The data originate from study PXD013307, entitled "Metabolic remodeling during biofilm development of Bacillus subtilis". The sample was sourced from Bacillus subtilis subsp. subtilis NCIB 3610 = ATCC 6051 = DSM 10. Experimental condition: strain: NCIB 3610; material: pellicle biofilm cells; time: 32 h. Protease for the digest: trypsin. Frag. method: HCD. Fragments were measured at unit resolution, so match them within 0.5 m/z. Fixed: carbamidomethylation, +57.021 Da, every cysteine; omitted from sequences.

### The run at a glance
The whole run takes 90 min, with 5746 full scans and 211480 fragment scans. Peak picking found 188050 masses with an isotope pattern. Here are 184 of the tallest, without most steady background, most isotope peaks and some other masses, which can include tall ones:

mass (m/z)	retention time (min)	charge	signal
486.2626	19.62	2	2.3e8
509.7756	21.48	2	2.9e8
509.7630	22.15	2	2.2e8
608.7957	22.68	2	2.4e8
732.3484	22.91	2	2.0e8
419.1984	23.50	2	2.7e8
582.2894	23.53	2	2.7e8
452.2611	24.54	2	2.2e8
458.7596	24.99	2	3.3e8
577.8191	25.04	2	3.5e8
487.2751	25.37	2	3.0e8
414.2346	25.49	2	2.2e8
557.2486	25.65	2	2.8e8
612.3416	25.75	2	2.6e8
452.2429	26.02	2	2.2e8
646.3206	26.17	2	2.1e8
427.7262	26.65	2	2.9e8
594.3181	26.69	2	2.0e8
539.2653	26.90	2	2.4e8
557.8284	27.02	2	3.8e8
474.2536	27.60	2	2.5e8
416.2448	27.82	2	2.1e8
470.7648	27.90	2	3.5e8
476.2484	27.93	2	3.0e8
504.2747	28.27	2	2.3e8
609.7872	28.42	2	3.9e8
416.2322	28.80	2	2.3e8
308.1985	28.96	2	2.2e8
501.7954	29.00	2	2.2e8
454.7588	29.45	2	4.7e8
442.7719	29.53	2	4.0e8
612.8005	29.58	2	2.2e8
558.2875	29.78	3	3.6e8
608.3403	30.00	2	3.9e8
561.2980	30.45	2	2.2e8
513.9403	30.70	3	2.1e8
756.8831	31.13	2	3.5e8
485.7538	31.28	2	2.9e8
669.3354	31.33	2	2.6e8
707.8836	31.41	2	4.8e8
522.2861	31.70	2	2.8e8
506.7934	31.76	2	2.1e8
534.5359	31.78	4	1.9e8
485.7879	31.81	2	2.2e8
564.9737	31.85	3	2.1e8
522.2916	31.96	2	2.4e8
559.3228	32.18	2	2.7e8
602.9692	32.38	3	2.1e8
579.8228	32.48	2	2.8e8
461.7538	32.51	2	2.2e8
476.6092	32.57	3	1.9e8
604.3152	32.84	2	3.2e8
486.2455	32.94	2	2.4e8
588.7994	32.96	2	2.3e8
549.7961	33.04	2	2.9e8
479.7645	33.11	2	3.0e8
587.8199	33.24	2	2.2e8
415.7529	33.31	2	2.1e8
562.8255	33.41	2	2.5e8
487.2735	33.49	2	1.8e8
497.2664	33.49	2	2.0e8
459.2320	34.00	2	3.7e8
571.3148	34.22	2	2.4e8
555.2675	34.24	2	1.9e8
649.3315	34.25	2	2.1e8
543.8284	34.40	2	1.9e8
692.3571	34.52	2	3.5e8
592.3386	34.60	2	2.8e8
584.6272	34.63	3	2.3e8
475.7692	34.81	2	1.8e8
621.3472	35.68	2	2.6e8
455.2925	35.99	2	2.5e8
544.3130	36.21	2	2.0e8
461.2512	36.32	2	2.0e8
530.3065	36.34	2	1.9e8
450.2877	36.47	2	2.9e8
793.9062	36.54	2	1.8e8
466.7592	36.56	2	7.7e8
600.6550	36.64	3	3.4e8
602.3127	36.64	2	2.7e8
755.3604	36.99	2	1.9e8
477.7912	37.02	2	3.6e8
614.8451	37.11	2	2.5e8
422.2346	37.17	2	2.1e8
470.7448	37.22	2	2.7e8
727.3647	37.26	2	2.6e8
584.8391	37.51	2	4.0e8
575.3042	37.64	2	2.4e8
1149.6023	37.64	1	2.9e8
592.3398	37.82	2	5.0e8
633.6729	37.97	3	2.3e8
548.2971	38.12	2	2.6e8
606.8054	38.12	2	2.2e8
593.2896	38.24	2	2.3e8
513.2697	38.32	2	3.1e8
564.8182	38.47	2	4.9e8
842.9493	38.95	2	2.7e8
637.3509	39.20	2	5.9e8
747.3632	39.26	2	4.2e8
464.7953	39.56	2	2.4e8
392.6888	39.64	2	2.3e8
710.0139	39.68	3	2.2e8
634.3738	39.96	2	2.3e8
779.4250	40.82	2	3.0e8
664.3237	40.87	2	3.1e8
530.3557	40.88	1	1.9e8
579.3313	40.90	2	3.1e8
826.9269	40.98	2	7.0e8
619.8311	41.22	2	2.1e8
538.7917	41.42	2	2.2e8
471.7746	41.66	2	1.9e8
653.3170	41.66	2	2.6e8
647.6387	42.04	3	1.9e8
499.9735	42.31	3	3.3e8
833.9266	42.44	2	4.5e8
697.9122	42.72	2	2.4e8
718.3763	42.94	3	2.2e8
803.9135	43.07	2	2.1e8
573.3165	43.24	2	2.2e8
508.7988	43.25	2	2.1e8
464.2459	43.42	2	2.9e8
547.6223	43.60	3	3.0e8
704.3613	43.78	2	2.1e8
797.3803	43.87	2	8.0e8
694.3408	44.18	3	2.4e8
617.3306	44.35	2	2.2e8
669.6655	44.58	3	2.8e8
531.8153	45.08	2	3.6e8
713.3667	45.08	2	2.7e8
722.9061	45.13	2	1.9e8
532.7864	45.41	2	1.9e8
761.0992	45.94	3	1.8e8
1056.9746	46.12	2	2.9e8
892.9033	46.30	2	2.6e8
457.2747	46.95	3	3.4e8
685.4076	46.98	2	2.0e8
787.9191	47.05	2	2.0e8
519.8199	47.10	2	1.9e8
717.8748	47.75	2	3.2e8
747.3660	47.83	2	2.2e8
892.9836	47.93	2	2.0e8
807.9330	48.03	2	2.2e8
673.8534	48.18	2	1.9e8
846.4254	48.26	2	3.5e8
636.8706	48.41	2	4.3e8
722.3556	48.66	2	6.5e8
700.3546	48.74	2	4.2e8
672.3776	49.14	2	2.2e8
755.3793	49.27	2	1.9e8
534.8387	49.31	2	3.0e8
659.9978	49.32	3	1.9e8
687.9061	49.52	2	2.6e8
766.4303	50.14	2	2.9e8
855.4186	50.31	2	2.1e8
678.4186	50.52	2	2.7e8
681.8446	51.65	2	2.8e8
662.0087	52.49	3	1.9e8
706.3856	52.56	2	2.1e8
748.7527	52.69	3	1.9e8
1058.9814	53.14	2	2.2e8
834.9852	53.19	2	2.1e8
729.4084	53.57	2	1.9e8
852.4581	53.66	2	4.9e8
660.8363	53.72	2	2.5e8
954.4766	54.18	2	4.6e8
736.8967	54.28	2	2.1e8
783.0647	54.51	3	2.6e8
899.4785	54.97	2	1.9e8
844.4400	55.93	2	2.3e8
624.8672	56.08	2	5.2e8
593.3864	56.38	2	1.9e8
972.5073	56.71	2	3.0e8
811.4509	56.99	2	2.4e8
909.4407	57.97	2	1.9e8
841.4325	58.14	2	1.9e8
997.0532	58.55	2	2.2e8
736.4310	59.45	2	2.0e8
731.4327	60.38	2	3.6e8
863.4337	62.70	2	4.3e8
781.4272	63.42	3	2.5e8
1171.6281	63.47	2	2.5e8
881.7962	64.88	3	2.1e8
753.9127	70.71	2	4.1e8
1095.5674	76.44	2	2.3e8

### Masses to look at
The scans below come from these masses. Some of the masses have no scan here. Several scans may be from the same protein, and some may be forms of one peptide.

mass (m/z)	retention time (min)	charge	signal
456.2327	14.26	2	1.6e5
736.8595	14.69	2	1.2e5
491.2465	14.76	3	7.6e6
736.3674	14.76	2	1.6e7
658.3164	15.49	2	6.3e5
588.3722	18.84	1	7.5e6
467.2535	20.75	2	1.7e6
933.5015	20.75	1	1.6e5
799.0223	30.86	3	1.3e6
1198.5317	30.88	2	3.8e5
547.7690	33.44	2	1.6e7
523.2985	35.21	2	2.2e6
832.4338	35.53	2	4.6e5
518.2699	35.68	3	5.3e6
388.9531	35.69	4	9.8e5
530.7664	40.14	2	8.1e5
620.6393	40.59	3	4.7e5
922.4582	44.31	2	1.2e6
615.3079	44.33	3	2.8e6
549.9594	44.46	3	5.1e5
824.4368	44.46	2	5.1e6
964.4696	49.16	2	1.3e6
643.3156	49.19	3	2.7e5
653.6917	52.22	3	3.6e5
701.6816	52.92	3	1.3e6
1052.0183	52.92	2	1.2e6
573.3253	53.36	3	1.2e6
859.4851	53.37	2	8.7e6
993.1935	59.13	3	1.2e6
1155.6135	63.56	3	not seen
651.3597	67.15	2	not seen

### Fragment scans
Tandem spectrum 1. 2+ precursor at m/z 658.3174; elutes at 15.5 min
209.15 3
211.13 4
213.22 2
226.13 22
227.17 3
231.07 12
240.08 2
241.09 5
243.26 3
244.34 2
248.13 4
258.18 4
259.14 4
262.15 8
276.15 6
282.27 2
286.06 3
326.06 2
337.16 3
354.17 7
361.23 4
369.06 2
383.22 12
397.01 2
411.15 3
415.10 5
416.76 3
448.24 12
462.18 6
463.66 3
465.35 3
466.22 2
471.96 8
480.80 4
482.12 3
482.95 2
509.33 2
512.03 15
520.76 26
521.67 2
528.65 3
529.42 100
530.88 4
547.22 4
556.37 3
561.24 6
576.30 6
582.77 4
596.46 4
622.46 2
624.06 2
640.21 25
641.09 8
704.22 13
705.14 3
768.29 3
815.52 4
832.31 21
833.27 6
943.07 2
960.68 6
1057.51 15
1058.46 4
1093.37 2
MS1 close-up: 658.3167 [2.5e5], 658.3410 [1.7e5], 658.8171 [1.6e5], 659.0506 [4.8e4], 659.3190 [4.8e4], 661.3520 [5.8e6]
Putative peptide: EEPQQQNTVSR
Assignment confidence: 99%
Protein: Cell division protein FtsZ (ftsZ, P17865)
Fragment matches:
- 529.42: y9^2
- 832.31: y7
- 1057.51: y9
- 704.22: y6
- 231.07: a2
- 262.15: y2
- 471.96: y8-18^2
- 576.30: y5
- 462.18: y4
- 833.27: y7 13C
- 241.09: b2-18
- 259.14: b2
- 1058.46: y9 13C
- 361.23: y3
- 705.14: y6 13C

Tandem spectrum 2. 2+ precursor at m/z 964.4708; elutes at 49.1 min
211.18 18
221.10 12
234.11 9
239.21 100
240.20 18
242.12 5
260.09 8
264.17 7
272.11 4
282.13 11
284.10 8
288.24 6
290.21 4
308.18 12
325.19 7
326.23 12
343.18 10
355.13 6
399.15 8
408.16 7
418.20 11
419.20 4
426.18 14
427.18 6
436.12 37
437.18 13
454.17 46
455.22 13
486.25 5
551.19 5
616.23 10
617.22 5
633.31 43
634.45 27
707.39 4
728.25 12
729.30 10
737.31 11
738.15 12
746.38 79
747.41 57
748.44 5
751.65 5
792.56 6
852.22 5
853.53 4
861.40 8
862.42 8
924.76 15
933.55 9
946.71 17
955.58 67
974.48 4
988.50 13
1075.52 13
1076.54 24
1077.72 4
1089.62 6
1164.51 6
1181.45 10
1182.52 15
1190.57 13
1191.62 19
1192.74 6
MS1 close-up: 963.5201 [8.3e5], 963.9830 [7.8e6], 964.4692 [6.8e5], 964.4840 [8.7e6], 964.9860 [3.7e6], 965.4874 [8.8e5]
Putative peptide: HTSQ(+0.98)PADDTLDIPTFLR
Assignment confidence: 85%
Protein: Cell division protein FtsZ (ftsZ, P17865)
Fragment matches:
- 239.21: b2
- 746.38: y6
- 955.58: parent-18^2
- 633.31: y5
- 211.18: a2
- 1182.52: b11
- 1075.52: y9
- 1190.57: y10
- 728.25: y6-18 or y13-18^2
- 738.15: b7
- 221.10: b2-18
- 308.18: b3-18
- 326.23: b3
- 737.31: y13^2
- 418.20: y3-17 or b8-18^2
- 616.23: y5-17
- 861.40: y7
- 288.24: y2
- 1164.51: b11-18
- 617.22: y5-17 13C
- 974.48: y8

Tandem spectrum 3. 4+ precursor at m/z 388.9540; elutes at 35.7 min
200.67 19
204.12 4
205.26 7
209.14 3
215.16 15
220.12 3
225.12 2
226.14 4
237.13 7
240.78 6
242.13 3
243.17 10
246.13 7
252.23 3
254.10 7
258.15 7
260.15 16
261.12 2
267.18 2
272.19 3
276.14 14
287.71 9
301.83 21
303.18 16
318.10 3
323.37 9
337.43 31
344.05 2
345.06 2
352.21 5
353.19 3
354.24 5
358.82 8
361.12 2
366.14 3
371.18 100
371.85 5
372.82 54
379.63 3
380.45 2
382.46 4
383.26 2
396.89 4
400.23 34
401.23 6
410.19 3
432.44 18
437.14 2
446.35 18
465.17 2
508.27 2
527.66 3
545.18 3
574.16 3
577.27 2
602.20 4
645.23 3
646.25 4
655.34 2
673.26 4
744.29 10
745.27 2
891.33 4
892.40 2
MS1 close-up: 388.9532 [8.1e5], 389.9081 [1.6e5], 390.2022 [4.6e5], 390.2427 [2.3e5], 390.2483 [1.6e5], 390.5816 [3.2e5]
Putative peptide: VHDLHAAFFDPGVK
Assignment confidence: 99%
Protein: Putative carboxypeptidase YocD (yocD, O35046)
Fragment matches:
- 372.82: b7^2
- 400.23: y4
- 337.43: b6^2
- 301.83: b5^2
- 200.67: y4^2
- 446.35: b8^2
- 303.18: y3
- 744.29: b7
- 246.13: y2
- 237.13: b2
- 401.23: y4 13C
- 352.21: b3
- 602.20: b5
- 673.26: b6
- 209.14: a2
- 745.27: b7 13C
- 577.27: b10^2
- 465.17: b4
- 655.34: b6-18

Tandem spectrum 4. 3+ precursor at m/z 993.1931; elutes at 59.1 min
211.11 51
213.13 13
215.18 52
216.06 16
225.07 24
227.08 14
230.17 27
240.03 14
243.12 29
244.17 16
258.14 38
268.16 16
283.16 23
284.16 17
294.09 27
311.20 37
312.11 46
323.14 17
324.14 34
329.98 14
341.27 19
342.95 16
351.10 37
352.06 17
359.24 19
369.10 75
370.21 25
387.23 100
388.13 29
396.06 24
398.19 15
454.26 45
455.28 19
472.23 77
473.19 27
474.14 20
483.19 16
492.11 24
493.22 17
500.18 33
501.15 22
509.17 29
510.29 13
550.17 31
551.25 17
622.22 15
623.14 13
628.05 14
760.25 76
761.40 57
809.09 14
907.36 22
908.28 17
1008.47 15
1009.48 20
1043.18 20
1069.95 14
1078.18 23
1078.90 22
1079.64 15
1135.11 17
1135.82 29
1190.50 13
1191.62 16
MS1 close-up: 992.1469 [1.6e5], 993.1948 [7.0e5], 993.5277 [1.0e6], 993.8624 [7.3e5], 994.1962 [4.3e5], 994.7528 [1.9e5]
Putative peptide: ELSGIPIIANINAGHTSPIATFPIGGTCR
Assignment confidence: 90%
Protein: Putative carboxypeptidase YocD (yocD, O35046)
Fragment matches:
- 387.23: b4
- 472.23: a5
- 760.25: y7
- 369.10: b4-18
- 215.18: a2
- 312.11: b3-18
- 454.26: y8^2
- 500.18: b5
- 550.17: y5
- 243.12: b2
- 388.13: b4 13C
- 370.21: b4-18 13C
- 225.07: b2-18
- 1078.18: y21^2
- 907.36: y8
- 1008.47: y9 or b10
- 329.98: b3

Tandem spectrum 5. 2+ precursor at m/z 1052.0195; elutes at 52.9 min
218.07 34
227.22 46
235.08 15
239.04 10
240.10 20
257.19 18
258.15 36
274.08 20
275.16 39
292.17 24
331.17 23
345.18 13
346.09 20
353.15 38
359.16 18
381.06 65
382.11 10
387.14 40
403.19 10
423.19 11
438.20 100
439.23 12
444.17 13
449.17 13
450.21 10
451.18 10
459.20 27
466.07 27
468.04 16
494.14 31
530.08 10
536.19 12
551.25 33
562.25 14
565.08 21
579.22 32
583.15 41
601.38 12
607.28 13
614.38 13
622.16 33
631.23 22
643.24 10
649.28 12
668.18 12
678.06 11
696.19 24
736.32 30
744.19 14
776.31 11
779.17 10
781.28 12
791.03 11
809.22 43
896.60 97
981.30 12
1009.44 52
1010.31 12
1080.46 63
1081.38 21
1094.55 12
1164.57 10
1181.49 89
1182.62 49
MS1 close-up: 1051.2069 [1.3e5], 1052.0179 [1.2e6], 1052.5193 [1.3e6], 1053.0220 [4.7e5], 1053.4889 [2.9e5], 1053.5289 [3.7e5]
Putative peptide: ILCGYSDITALCNAIYQK
Assignment confidence: 99%
Protein: Putative carboxypeptidase YocD (yocD, O35046)
Fragment matches:
- 438.20: y3
- 1181.49: y10
- 1080.46: y9
- 1009.44: y8
- 1182.62: y10 13C
- 227.22: b2
- 809.22: b7
- 387.14: b3
- 275.16: y2
- 622.16: y5
- 551.25: y4
- 579.22: a5
- 736.32: y6
- 1081.38: y9 13C
- 257.19: y2-18
- 359.16: a3
- 444.17: b4
- 607.28: b5
- 781.28: a7
- 1010.31: y8 13C
- 439.23: y3 13C
- 1094.55: b10

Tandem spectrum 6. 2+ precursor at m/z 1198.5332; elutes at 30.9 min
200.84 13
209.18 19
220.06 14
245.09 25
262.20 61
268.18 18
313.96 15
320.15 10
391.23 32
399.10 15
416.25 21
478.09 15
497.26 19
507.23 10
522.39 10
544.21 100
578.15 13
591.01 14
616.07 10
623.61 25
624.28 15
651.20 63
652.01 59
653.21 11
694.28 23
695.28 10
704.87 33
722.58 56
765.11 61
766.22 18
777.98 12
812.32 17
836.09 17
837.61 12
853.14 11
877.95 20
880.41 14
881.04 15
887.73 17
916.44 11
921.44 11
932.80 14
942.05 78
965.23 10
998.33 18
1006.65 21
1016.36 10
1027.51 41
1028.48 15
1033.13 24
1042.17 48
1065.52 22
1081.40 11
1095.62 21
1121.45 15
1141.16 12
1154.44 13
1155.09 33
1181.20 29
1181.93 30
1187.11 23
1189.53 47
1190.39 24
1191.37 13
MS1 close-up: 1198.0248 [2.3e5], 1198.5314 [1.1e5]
Putative peptide: VTIAEHANECNEFDSSSIESR selected as M+1
Assignment confidence: 90%
Protein: Putative carboxypeptidase YocD (yocD, O35046)
Fragment matches:
- 651.20: b6
- 262.20: y2
- 765.11: y7
- 722.58: b7
- 1027.51: y9
- 391.23: y3
- 245.09: y2-17
- 694.28: a7
- 766.22: y7 13C
- 1028.48: y9 13C
- 880.41: y8
- 837.61: y14^2

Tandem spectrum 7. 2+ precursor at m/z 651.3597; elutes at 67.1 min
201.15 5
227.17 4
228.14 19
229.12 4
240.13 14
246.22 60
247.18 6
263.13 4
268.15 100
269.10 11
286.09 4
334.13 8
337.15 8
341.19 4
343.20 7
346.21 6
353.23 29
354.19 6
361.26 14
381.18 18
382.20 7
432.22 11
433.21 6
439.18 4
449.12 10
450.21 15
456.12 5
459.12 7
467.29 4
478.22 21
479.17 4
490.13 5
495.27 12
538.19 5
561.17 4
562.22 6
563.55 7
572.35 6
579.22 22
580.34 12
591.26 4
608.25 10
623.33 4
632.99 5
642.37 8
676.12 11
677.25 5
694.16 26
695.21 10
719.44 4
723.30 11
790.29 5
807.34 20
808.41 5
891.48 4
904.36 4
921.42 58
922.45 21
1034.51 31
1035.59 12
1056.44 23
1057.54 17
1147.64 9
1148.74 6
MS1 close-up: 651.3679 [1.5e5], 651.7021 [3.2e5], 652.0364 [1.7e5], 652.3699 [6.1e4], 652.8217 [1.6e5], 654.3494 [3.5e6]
Putative peptide: PGLINLDFADVK
Assignment confidence: 99%
Protein: Cell division protein FtsZ (ftsZ, P17865)
Fragment matches:
- 268.15: b3
- 246.22: y2
- 921.42: y8
- 1034.51: y9
- 353.23: a4
- 694.16: y6
- 1056.44: b10
- 579.22: y5
- 922.45: y8 13C
- 478.22: b5-17
- 807.34: y7
- 228.14: y2-18
- 381.18: b4
- 1057.54: b10 13C
- 240.13: a3
- 361.26: y3
- 1035.59: y9 13C
- 495.27: b5
- 432.22: y4
- 723.30: b7
- 608.25: b6
- 695.21: y6 13C
- 1147.64: y10
- 642.37: parent-18^2
- 343.20: y3-18
- 562.22: y5-17
- 1148.74: y10 13C
- 808.41: y7 13C
- 790.29: y7-17
- 479.17: b5-17 13C
- 591.26: b6-17
- 904.36: y8-17
- 467.29: a5
- 561.17: y5-18

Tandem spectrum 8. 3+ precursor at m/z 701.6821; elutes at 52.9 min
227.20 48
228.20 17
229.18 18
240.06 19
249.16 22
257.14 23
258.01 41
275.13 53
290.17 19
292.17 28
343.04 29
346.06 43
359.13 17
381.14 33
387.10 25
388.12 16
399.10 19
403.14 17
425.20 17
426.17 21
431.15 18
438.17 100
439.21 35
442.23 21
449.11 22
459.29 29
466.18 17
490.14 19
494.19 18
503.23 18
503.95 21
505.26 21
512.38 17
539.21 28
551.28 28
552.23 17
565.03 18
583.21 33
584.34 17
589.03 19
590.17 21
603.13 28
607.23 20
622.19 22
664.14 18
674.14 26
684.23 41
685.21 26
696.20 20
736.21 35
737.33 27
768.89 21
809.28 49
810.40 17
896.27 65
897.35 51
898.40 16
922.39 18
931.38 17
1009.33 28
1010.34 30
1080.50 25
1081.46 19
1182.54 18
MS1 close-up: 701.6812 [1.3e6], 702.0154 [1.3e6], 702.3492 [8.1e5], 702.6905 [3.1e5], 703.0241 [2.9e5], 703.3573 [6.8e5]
Same neutral mass as scan 5, in a different charge state and at about the same time. Shared peaks include that scan's b7, y2, y3, y4, y5, y6, y8 and y9.
Putative peptide: ILCGYSDITALCNAIYQK
Assignment confidence: 99%
Protein: Putative carboxypeptidase YocD (yocD, O35046)
Fragment matches:
- 438.17: y3
- 896.27: y7
- 275.13: y2
- 809.28: b7
- 227.20: b2
- 684.23: b12^2
- 736.21: y6
- 439.21: y3 13C
- 1009.33: y8
- 551.28: y4
- 387.10: b3
- 1080.50: y9
- 257.14: y2-18
- 622.19: y5
- 505.26: y8^2
- 426.17: b4-18
- 607.23: b5
- 1081.46: y9 13C
- 503.23: b9-18^2
- 922.39: b8
- 512.38: b9^2
- 359.13: a3
- 810.40: b7 13C

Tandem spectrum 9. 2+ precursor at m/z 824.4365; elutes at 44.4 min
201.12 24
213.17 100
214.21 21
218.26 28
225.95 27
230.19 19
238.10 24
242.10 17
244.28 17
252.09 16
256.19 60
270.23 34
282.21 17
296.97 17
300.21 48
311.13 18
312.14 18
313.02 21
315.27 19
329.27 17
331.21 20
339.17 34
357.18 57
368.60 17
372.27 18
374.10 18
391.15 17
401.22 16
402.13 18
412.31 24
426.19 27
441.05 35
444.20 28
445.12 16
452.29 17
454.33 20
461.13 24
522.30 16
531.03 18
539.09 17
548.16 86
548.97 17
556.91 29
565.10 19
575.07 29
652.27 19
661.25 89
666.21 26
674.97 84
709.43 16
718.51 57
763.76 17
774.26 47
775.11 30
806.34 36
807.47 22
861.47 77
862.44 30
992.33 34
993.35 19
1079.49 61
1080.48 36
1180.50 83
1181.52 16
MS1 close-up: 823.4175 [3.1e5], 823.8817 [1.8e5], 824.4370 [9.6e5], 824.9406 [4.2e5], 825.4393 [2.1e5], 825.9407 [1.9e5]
Putative peptide: IVSPATSMSILSNEAK
Assignment confidence: 99%
Protein: Putative carboxypeptidase YocD (yocD, O35046)
Fragment matches:
- 213.17: b2
- 661.25: y6
- 548.16: y5
- 674.97: y13^2
- 1180.50: y11
- 861.47: y8
- 1079.49: y10
- 718.51: y14^2
- 300.21: b3
- 774.26: y7
- 1080.48: y10 13C
- 992.33: y9
- 775.11: y7 13C
- 862.44: y8 13C
- 444.20: y4-17
- 218.26: y2
- 461.13: y4
- 201.12: y2-17
- 993.35: y9 13C
- 282.21: b3-18
- 548.97: y5 13C
- 1181.52: y11 13C

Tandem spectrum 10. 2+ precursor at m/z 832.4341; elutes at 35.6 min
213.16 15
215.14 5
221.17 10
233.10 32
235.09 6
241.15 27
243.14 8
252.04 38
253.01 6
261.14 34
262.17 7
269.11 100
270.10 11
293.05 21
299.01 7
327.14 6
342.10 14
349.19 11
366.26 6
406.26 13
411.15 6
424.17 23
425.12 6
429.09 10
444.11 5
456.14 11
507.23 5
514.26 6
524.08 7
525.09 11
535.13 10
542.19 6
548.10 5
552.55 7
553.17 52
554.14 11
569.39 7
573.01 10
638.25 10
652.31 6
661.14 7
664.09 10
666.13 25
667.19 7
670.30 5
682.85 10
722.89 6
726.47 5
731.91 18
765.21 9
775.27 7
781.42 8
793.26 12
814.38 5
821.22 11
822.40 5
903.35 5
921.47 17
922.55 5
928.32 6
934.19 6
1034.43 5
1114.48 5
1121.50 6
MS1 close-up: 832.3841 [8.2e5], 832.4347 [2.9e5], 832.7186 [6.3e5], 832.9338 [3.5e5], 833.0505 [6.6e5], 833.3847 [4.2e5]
Compared with scan 9, this peptide measures about 16.00 Da heavier. Shared peaks include that scan's b2. Moved by the same mass, divided by the ion's charge: scan 9's y13^2 to 682.85, y14^2 to 726.47.
Putative peptide: IVSPATSM(+15.99)SILSNEAK
Assignment confidence: 90%
Protein: Putative carboxypeptidase YocD (yocD, O35046)
Fragment matches:
- 213.16: b2
- 682.85: y13^2
- 638.25: b7-18
- 569.39: b6
- 726.47: y14^2
- 444.11: y4-17

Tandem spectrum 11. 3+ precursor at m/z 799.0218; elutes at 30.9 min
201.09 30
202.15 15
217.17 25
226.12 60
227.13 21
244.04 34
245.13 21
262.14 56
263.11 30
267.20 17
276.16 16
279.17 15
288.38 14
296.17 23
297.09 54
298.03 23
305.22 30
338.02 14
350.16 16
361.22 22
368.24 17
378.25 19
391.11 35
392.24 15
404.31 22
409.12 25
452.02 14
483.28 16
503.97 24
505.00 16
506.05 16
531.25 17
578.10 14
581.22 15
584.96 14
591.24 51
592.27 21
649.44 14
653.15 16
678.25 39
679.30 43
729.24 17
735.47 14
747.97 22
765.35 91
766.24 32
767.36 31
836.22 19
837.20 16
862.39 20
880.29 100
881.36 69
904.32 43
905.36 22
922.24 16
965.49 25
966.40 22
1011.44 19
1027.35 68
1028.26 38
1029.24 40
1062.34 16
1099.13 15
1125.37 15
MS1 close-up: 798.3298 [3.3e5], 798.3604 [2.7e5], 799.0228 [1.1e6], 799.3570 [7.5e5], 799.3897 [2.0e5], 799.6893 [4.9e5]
Putative peptide: VTIAEHANECNEFDSSSIESR
Assignment confidence: 99%
Protein: Putative carboxypeptidase YocD (yocD, O35046)
Fragment matches:
- 880.29: y8
- 765.35: y7
- 881.36: y8 13C
- 1027.35: y9
- 262.14: y2
- 591.24: y5
- 678.25: y6
- 1028.26: y9 13C
- 391.11: y3
- 766.24: y7 13C
- 201.09: b2
- 965.49: b9
- 296.17: y5^2 or b3-18
- 592.27: y5 13C
- 836.22: b8
- 483.28: b9^2
- 1125.37: b10

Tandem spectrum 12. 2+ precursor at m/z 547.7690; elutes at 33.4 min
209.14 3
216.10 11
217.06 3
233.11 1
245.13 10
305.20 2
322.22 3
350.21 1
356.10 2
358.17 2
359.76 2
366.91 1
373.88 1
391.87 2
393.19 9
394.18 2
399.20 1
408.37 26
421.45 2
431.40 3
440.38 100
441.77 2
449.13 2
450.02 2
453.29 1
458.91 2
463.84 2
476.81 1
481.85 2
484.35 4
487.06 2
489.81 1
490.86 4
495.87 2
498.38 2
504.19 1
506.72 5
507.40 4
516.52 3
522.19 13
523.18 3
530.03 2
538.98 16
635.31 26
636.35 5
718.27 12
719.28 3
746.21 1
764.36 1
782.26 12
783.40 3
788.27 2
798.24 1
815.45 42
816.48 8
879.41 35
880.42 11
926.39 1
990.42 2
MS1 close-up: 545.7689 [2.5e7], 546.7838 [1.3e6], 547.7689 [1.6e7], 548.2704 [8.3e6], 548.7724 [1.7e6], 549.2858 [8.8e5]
Putative peptide: NTPM(+15.99)LEAFR
Assignment confidence: 99%
Protein: Cell division protein FtsZ (ftsZ, P17865)
Fragment matches:
- 440.38: y7^2
- 879.41: y7
- 635.31: y5
- 538.98: parent-18^2
- 522.19: y4
- 782.26: y6
- 216.10: b2
- 880.42: y7 13C
- 393.19: y3
- 636.35: y5 13C
- 490.86: y8^2
- 783.40: y6 13C
- 322.22: y2
- 523.18: y4 13C
- 481.85: y8-18^2
- 394.18: y3 13C

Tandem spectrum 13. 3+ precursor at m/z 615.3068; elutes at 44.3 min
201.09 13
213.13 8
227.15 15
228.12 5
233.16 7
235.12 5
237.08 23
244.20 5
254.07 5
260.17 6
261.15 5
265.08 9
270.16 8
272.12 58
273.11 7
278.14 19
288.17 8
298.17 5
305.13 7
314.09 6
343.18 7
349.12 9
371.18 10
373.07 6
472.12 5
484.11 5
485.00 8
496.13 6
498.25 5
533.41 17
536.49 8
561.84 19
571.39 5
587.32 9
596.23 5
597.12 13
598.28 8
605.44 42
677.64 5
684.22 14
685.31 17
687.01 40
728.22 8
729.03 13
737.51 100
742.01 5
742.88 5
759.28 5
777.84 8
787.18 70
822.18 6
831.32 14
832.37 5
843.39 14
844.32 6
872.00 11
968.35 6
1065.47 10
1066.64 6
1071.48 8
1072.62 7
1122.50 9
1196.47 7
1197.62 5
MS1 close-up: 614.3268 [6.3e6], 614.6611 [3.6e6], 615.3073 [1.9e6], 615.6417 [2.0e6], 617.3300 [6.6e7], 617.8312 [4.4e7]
Putative peptide: TGLVTYSGPHFSTFAMK
Assignment confidence: 99%
Protein: Putative carboxypeptidase YocD (yocD, O35046)
Fragment matches:
- 737.51: y13^2
- 787.18: y14^2
- 272.12: b3
- 605.44: y11^2
- 687.01: y12^2
- 278.14: y2
- 561.84: y10^2
- 533.41: y9^2
- 843.39: y15^2
- 684.22: y6
- 831.32: y7
- 597.12: y5
- 872.00: y16^2
- 1065.47: y9
- 371.18: b4
- 349.12: y3
- 1122.50: y10
- 485.00: y8^2
- 777.84: y14-18^2
- 1066.64: y9 13C
- 496.13: y4
- 260.17: y2-18
- 968.35: y8
- 244.20: a3
- 498.25: b10-18^2
- 254.07: b3-18
- 472.12: b5
- 832.37: y7 13C
- 596.23: y11-18^2

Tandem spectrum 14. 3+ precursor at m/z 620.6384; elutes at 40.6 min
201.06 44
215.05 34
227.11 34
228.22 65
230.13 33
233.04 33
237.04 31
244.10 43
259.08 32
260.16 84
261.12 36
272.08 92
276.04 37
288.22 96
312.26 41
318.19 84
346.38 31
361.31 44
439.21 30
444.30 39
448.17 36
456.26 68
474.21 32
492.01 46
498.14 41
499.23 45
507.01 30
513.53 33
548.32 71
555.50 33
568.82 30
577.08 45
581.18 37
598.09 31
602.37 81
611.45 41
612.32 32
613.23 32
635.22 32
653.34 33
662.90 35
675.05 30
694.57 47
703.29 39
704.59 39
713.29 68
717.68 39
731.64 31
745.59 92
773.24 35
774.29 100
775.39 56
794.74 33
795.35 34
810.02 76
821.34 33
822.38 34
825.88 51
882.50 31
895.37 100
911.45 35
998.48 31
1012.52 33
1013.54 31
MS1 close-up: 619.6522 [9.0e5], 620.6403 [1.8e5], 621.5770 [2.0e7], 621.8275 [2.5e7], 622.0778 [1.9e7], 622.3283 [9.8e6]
Compared with scan 13, this peptide measures about 15.99 Da heavier. Shared peaks include that scan's b3. Shifted by that mass, divided by the ion's charge: scan 13's y5 to 613.23, y13^2 to 745.59, y14^2 to 794.74.
Putative peptide: TGLVTYSGPHFSTFAM(+15.99)K
Assignment confidence: 90%
Protein: Putative carboxypeptidase YocD (yocD, O35046)
Fragment matches:
- 272.08: b3
- 745.59: y13^2
- 244.10: a3
- 794.74: y14^2
- 635.22: b6
- 613.23: y5
- 675.05: b13^2

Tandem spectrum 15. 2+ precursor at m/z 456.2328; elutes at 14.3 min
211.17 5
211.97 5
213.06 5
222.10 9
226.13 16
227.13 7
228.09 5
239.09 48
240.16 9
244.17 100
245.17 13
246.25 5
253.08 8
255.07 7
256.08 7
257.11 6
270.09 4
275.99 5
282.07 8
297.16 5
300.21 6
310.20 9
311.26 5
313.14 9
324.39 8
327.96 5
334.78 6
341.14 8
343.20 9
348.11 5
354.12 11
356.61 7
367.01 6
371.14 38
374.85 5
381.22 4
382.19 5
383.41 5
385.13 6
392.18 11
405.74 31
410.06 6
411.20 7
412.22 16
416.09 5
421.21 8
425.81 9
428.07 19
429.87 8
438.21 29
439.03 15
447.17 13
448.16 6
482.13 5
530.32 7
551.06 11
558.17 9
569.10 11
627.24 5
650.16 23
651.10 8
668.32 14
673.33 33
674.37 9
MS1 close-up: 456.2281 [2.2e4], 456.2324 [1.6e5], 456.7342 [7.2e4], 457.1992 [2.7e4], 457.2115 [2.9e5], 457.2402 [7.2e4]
Putative peptide: THN(+0.98)QSVPK
Assignment confidence: 95%
Protein: Cell division protein FtsZ (ftsZ, P17865)
Fragment matches:
- 244.17: y2
- 239.09: b2
- 673.33: y6
- 405.74: y7^2
- 226.13: y2-18
- 412.22: y4-18
- 668.32: b6
- 447.17: parent-18^2
- 569.10: b5
- 354.12: b3
- 343.20: y3
- 558.17: y5
- 674.37: y6 13C
- 211.17: a2
- 482.13: b4

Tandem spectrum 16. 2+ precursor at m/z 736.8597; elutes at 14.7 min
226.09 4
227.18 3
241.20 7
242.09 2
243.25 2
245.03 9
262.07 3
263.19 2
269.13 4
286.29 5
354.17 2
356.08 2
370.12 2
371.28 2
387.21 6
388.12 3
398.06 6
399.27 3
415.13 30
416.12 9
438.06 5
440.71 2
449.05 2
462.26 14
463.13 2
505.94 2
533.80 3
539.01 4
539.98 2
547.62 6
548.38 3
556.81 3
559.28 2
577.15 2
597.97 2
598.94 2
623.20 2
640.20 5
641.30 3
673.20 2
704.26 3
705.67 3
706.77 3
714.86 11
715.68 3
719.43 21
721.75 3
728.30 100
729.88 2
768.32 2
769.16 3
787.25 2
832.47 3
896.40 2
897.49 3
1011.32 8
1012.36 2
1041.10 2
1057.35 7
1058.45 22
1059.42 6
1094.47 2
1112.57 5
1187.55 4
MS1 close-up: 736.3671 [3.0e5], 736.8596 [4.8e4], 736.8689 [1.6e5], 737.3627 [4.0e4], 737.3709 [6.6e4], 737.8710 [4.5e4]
Putative peptide: REEPQQQN(+0.98)TVSR
Assignment confidence: 70%
Competing matches: REEPQ(+0.98)QQNTVSR, 20%
The fragments leave the site open.
Protein: Cell division protein FtsZ (ftsZ, P17865)
Fragment matches for the leading candidate:
- 728.30: parent-18^2
- 415.13: b3
- 1058.45: y9
- 462.26: y4
- 245.03: y2-17
- 416.12: b3 13C
- 1011.32: b8
- 387.21: a3
- 1059.42: y9 13C
- 398.06: b3-17
- 640.20: b5
- 1112.57: b9
- 1187.55: y10
- 269.13: b2-17
- 641.30: b5 13C
- 262.07: y2
- 896.40: b7
- 1012.36: b8 13C
- 623.20: b5-17
- 559.28: y5-18
- 768.32: b6
- 1094.47: b9-18
- 463.13: y4 13C

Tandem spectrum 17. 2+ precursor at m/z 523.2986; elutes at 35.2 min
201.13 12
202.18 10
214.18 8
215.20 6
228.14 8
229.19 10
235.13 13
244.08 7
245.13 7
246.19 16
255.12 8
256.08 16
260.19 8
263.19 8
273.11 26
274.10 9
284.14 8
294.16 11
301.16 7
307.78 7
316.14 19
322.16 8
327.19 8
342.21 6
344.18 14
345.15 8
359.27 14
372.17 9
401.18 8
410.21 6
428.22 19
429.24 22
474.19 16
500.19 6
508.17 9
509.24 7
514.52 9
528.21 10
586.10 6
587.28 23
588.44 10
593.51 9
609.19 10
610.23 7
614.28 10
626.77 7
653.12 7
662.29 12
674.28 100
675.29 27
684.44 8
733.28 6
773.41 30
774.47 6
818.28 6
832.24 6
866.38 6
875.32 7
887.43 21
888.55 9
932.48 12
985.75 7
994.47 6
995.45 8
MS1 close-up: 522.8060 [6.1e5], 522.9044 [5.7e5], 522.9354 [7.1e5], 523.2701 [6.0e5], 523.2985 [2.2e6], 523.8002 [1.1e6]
Putative peptide: ASNVSIDLVK
Assignment confidence: 99%
Protein: Putative carboxypeptidase YocD (yocD, O35046)
Fragment matches:
- 674.28: y6
- 773.41: y7
- 675.29: y6 13C
- 273.11: b3
- 587.28: y5
- 887.43: y8
- 246.19: y2
- 474.19: y4
- 256.08: b3-17
- 344.18: a4
- 359.27: y3
- 294.16: y5^2
- 588.44: y5 13C
- 514.52: parent-18^2
- 888.55: y8 13C
- 372.17: b4
- 255.12: b3-18
- 228.14: y2-18
- 342.21: y3-17
- 774.47: y7 13C

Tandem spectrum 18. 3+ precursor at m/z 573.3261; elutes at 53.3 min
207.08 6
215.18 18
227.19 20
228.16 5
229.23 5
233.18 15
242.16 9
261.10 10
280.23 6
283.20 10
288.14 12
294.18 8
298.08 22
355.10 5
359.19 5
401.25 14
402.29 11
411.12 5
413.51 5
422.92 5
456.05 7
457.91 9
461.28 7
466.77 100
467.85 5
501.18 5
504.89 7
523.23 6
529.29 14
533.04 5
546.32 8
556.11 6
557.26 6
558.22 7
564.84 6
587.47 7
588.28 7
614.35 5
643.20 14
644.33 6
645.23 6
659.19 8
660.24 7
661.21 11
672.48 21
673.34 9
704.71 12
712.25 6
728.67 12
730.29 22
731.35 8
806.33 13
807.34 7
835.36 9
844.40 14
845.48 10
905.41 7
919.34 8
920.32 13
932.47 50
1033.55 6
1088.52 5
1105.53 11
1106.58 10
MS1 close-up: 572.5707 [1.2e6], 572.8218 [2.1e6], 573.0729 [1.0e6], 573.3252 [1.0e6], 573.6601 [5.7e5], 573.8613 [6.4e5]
Putative peptide: AILTTLGGFNSNQLLR
Assignment confidence: 99%
Protein: Putative carboxypeptidase YocD (yocD, O35046)
Fragment matches:
- 730.29: y6
- 298.08: b3
- 529.29: y4
- 401.25: y3
- 643.20: y5
- 844.40: y7
- 288.14: y2
- 1105.53: y10
- 731.35: y6 13C
- 659.19: b13^2
- 644.33: y5 13C
- 280.23: b3-18
- 1088.52: y10-17

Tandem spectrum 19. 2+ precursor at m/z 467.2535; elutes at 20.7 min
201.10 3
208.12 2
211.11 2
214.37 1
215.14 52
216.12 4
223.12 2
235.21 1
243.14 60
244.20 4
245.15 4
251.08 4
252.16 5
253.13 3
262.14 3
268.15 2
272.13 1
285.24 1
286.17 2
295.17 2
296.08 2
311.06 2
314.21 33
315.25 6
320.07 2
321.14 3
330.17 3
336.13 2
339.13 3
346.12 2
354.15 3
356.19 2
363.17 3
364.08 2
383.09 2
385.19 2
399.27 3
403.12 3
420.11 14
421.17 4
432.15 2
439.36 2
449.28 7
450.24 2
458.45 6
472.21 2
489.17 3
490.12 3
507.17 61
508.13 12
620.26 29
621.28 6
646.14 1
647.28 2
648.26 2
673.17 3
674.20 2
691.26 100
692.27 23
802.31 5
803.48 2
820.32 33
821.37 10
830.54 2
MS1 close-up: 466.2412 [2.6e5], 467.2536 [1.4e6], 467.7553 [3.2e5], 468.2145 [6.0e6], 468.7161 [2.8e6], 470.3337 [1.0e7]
Putative peptide: IEAISGTSR
Assignment confidence: 99%
Protein: Putative carboxypeptidase YocD (yocD, O35046)
Fragment matches:
- 691.26: y7
- 507.17: y5
- 243.14: b2
- 215.14: a2
- 314.21: b3
- 820.32: y8
- 620.26: y6
- 692.27: y7 13C
- 420.11: y4
- 508.13: y5 13C
- 821.37: y8 13C
- 621.28: y6 13C
- 802.31: y8-18
- 421.17: y4 13C
- 262.14: y2
- 490.12: y5-17
- 489.17: y5-18
- 403.12: y4-17
- 363.17: y3
- 803.48: y8-18 13C

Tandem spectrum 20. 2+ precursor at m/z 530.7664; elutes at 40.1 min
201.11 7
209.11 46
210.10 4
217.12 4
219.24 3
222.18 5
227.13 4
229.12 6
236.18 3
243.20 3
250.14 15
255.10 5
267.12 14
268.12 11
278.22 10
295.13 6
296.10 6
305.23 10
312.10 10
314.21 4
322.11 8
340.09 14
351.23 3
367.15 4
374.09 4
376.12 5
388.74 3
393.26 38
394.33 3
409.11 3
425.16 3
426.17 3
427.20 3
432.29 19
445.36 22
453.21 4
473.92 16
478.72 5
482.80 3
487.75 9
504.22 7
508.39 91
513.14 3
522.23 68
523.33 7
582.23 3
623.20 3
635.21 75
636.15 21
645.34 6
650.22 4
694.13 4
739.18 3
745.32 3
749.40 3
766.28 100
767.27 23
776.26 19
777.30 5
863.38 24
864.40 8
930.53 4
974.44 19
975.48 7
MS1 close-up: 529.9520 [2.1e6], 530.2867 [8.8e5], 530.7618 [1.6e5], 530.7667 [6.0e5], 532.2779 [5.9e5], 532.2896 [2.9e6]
Relative to scan 12, this peptide measures about 34.01 Da lighter. Shared peaks include scan 12's y2, y3, y4 and y5. Moved by the same mass, divided by the ion's charge: scan 12's y8^2 to 473.92.
Putative peptide: NT(-18.01)PMLEAFR
Assignment confidence: 85%
Protein: Cell division protein FtsZ (ftsZ, P17865)
Fragment matches:
- 766.28: y6
- 635.21: y5
- 522.23: y4
- 393.26: y3
- 863.38: y7
- 767.27: y6 13C
- 636.15: y5 13C
- 432.29: y7^2
- 473.92: y8^2
- 267.12: a3
- 322.11: y2
- 864.40: y7 13C
- 523.33: y4 13C
- 504.22: y4-18
- 295.13: b3
- 376.12: y3-17
- 650.22: b6-18
- 394.33: y3 13C
- 409.11: b4-17

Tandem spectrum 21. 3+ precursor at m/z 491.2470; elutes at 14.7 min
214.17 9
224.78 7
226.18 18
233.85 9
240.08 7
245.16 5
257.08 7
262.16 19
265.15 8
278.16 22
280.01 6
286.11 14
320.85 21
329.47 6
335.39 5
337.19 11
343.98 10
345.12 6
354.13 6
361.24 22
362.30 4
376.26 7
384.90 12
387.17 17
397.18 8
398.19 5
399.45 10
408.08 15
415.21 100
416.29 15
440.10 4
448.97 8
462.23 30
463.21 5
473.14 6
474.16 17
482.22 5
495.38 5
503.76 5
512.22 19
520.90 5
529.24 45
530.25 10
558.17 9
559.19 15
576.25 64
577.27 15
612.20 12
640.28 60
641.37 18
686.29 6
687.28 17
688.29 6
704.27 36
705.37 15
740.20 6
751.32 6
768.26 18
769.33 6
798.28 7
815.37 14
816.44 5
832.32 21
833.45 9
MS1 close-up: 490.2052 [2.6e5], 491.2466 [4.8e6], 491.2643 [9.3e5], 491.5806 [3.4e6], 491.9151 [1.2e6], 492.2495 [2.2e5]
Compared with scan 1, this peptide measures about 156.10 Da heavier. Recurring here: that scan's y2, y3, y4, y5, y6, y7 and y9^2. Moved by the same mass: that scan's b2 to 415.21 (b3 here).
Putative peptide: REEPQQQNTVSR
Assignment confidence: 99%
Protein: Cell division protein FtsZ (ftsZ, P17865)
Fragment matches:
- 415.21: b3
- 576.25: y5
- 640.28: b5
- 529.24: y9^2
- 704.27: y6
- 462.23: y4
- 361.24: y3
- 320.85: b5^2
- 832.32: y7
- 262.16: y2
- 512.22: b4
- 641.37: b5 13C
- 768.26: b6
- 687.28: y6-17
- 387.17: a3
- 416.29: b3 13C
- 577.27: y5 13C
- 705.37: y6 13C
- 286.11: b2
- 815.37: y7-17
- 384.90: b6^2
- 833.45: y7 13C
- 397.18: b3-18
- 448.97: b7^2
- 686.29: y6-18
- 751.32: b6-17
- 769.33: b6 13C
- 688.29: y6-17 13C
- 245.16: y2-17
- 463.21: y4 13C
- 816.44: y7-17 13C
- 362.30: y3 13C

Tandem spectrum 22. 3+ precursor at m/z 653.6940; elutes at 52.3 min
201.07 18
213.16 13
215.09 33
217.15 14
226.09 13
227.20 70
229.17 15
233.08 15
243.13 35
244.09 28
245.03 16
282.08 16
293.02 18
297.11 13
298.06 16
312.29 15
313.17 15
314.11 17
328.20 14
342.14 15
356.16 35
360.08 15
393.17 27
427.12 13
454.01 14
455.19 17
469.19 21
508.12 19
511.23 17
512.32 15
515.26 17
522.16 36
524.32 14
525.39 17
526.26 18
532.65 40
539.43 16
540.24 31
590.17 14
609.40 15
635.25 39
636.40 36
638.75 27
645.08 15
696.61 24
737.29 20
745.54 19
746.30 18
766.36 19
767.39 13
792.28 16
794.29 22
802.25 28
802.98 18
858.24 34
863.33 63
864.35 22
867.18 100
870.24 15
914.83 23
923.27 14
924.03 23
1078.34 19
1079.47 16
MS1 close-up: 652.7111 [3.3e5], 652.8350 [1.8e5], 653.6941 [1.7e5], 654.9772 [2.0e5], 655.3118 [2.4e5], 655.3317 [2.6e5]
Compared with scan 12, this peptide measures about 864.54 Da heavier. Recurring here: scan 12's y3, y4 and y5.
Putative peptide: ILEIVDK(+70.04)NTPMLEAFR
Assignment confidence: 60%
Protein: Cell division protein FtsZ (ftsZ, P17865), if the peptide is right
Fragment matches:
- 867.18: y14^2
- 227.20: b2
- 863.33: y7
- 635.25: y5
- 522.16: y4
- 356.16: b3
- 802.25: y13^2
- 638.75: y10^2
- 393.17: y3
- 696.61: y11^2
- 864.35: y7 13C
- 469.19: b4
- 766.36: y6
- 328.20: a3

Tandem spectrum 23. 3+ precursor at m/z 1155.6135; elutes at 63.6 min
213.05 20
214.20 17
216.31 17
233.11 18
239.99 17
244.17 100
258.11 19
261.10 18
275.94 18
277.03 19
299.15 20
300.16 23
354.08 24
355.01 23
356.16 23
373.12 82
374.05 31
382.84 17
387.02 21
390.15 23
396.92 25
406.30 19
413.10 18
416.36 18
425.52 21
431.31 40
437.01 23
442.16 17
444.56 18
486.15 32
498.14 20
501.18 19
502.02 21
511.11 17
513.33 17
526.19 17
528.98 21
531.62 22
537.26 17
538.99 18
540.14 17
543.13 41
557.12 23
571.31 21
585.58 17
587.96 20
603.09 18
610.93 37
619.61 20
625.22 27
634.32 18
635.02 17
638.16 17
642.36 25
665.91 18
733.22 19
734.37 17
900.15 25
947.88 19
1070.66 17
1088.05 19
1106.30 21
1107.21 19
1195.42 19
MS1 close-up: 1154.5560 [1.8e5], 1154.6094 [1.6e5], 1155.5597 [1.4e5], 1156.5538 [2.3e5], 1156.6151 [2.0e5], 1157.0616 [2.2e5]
Putative peptide: no confident match

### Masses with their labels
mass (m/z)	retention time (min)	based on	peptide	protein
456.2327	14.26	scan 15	THN(+0.98)QSVPK	ftsZ
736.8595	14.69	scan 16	REEPQQQN(+0.98)TVSR (site uncertain)	ftsZ
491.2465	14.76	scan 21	REEPQQQNTVSR	ftsZ
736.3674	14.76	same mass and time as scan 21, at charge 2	REEPQQQNTVSR	ftsZ
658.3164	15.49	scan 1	EEPQQQNTVSR	ftsZ
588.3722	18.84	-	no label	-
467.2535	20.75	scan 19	IEAISGTSR	yocD
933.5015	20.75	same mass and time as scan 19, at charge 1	IEAISGTSR	yocD
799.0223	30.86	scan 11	VTIAEHANECNEFDSSSIESR	yocD
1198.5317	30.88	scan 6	VTIAEHANECNEFDSSSIESR selected as M+1	yocD
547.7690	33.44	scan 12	NTPM(+15.99)LEAFR	ftsZ
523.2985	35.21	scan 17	ASNVSIDLVK	yocD
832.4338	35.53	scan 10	IVSPATSM(+15.99)SILSNEAK	yocD
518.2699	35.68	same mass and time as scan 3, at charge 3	VHDLHAAFFDPGVK	yocD
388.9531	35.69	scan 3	VHDLHAAFFDPGVK	yocD
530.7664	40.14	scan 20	NT(-18.01)PMLEAFR	ftsZ
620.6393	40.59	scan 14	TGLVTYSGPHFSTFAM(+15.99)K	yocD
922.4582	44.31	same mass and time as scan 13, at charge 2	TGLVTYSGPHFSTFAMK	yocD
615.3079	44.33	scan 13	TGLVTYSGPHFSTFAMK	yocD
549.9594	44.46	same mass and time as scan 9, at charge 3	IVSPATSMSILSNEAK	yocD
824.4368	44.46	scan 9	IVSPATSMSILSNEAK	yocD
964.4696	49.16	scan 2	HTSQ(+0.98)PADDTLDIPTFLR	ftsZ
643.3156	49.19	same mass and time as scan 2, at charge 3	HTSQ(+0.98)PADDTLDIPTFLR	ftsZ
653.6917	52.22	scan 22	ILEIVDK(+70.04)NTPMLEAFR (uncertain)	ftsZ, if the peptide is right
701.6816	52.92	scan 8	ILCGYSDITALCNAIYQK	yocD
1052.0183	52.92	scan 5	ILCGYSDITALCNAIYQK	yocD
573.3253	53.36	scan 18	AILTTLGGFNSNQLLR	yocD
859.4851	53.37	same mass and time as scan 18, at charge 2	AILTTLGGFNSNQLLR	yocD
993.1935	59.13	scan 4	ELSGIPIIANINAGHTSPIATFPIGGTCR	yocD
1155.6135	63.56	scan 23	no label	-
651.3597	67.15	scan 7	PGLINLDFADVK	ftsZ

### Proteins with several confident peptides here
- Scans 1, 2, 7, 12, 15, 16, 20 and 21: 6 peptides of Cell division protein FtsZ (ftsZ, P17865). These scans cover residues 176-184, 204-215, 336-343 and 348-376 of its 382 residues. Scan 22 may belong here too.
- Scans 3, 4, 5, 6, 8, 9, 10, 11, 13, 14, 17, 18 and 19: 9 peptides of Putative carboxypeptidase YocD (yocD, O35046). These scans cover residues 14-29, 43-93, 106-140, 265-274 and 282-319 of its 325 residues.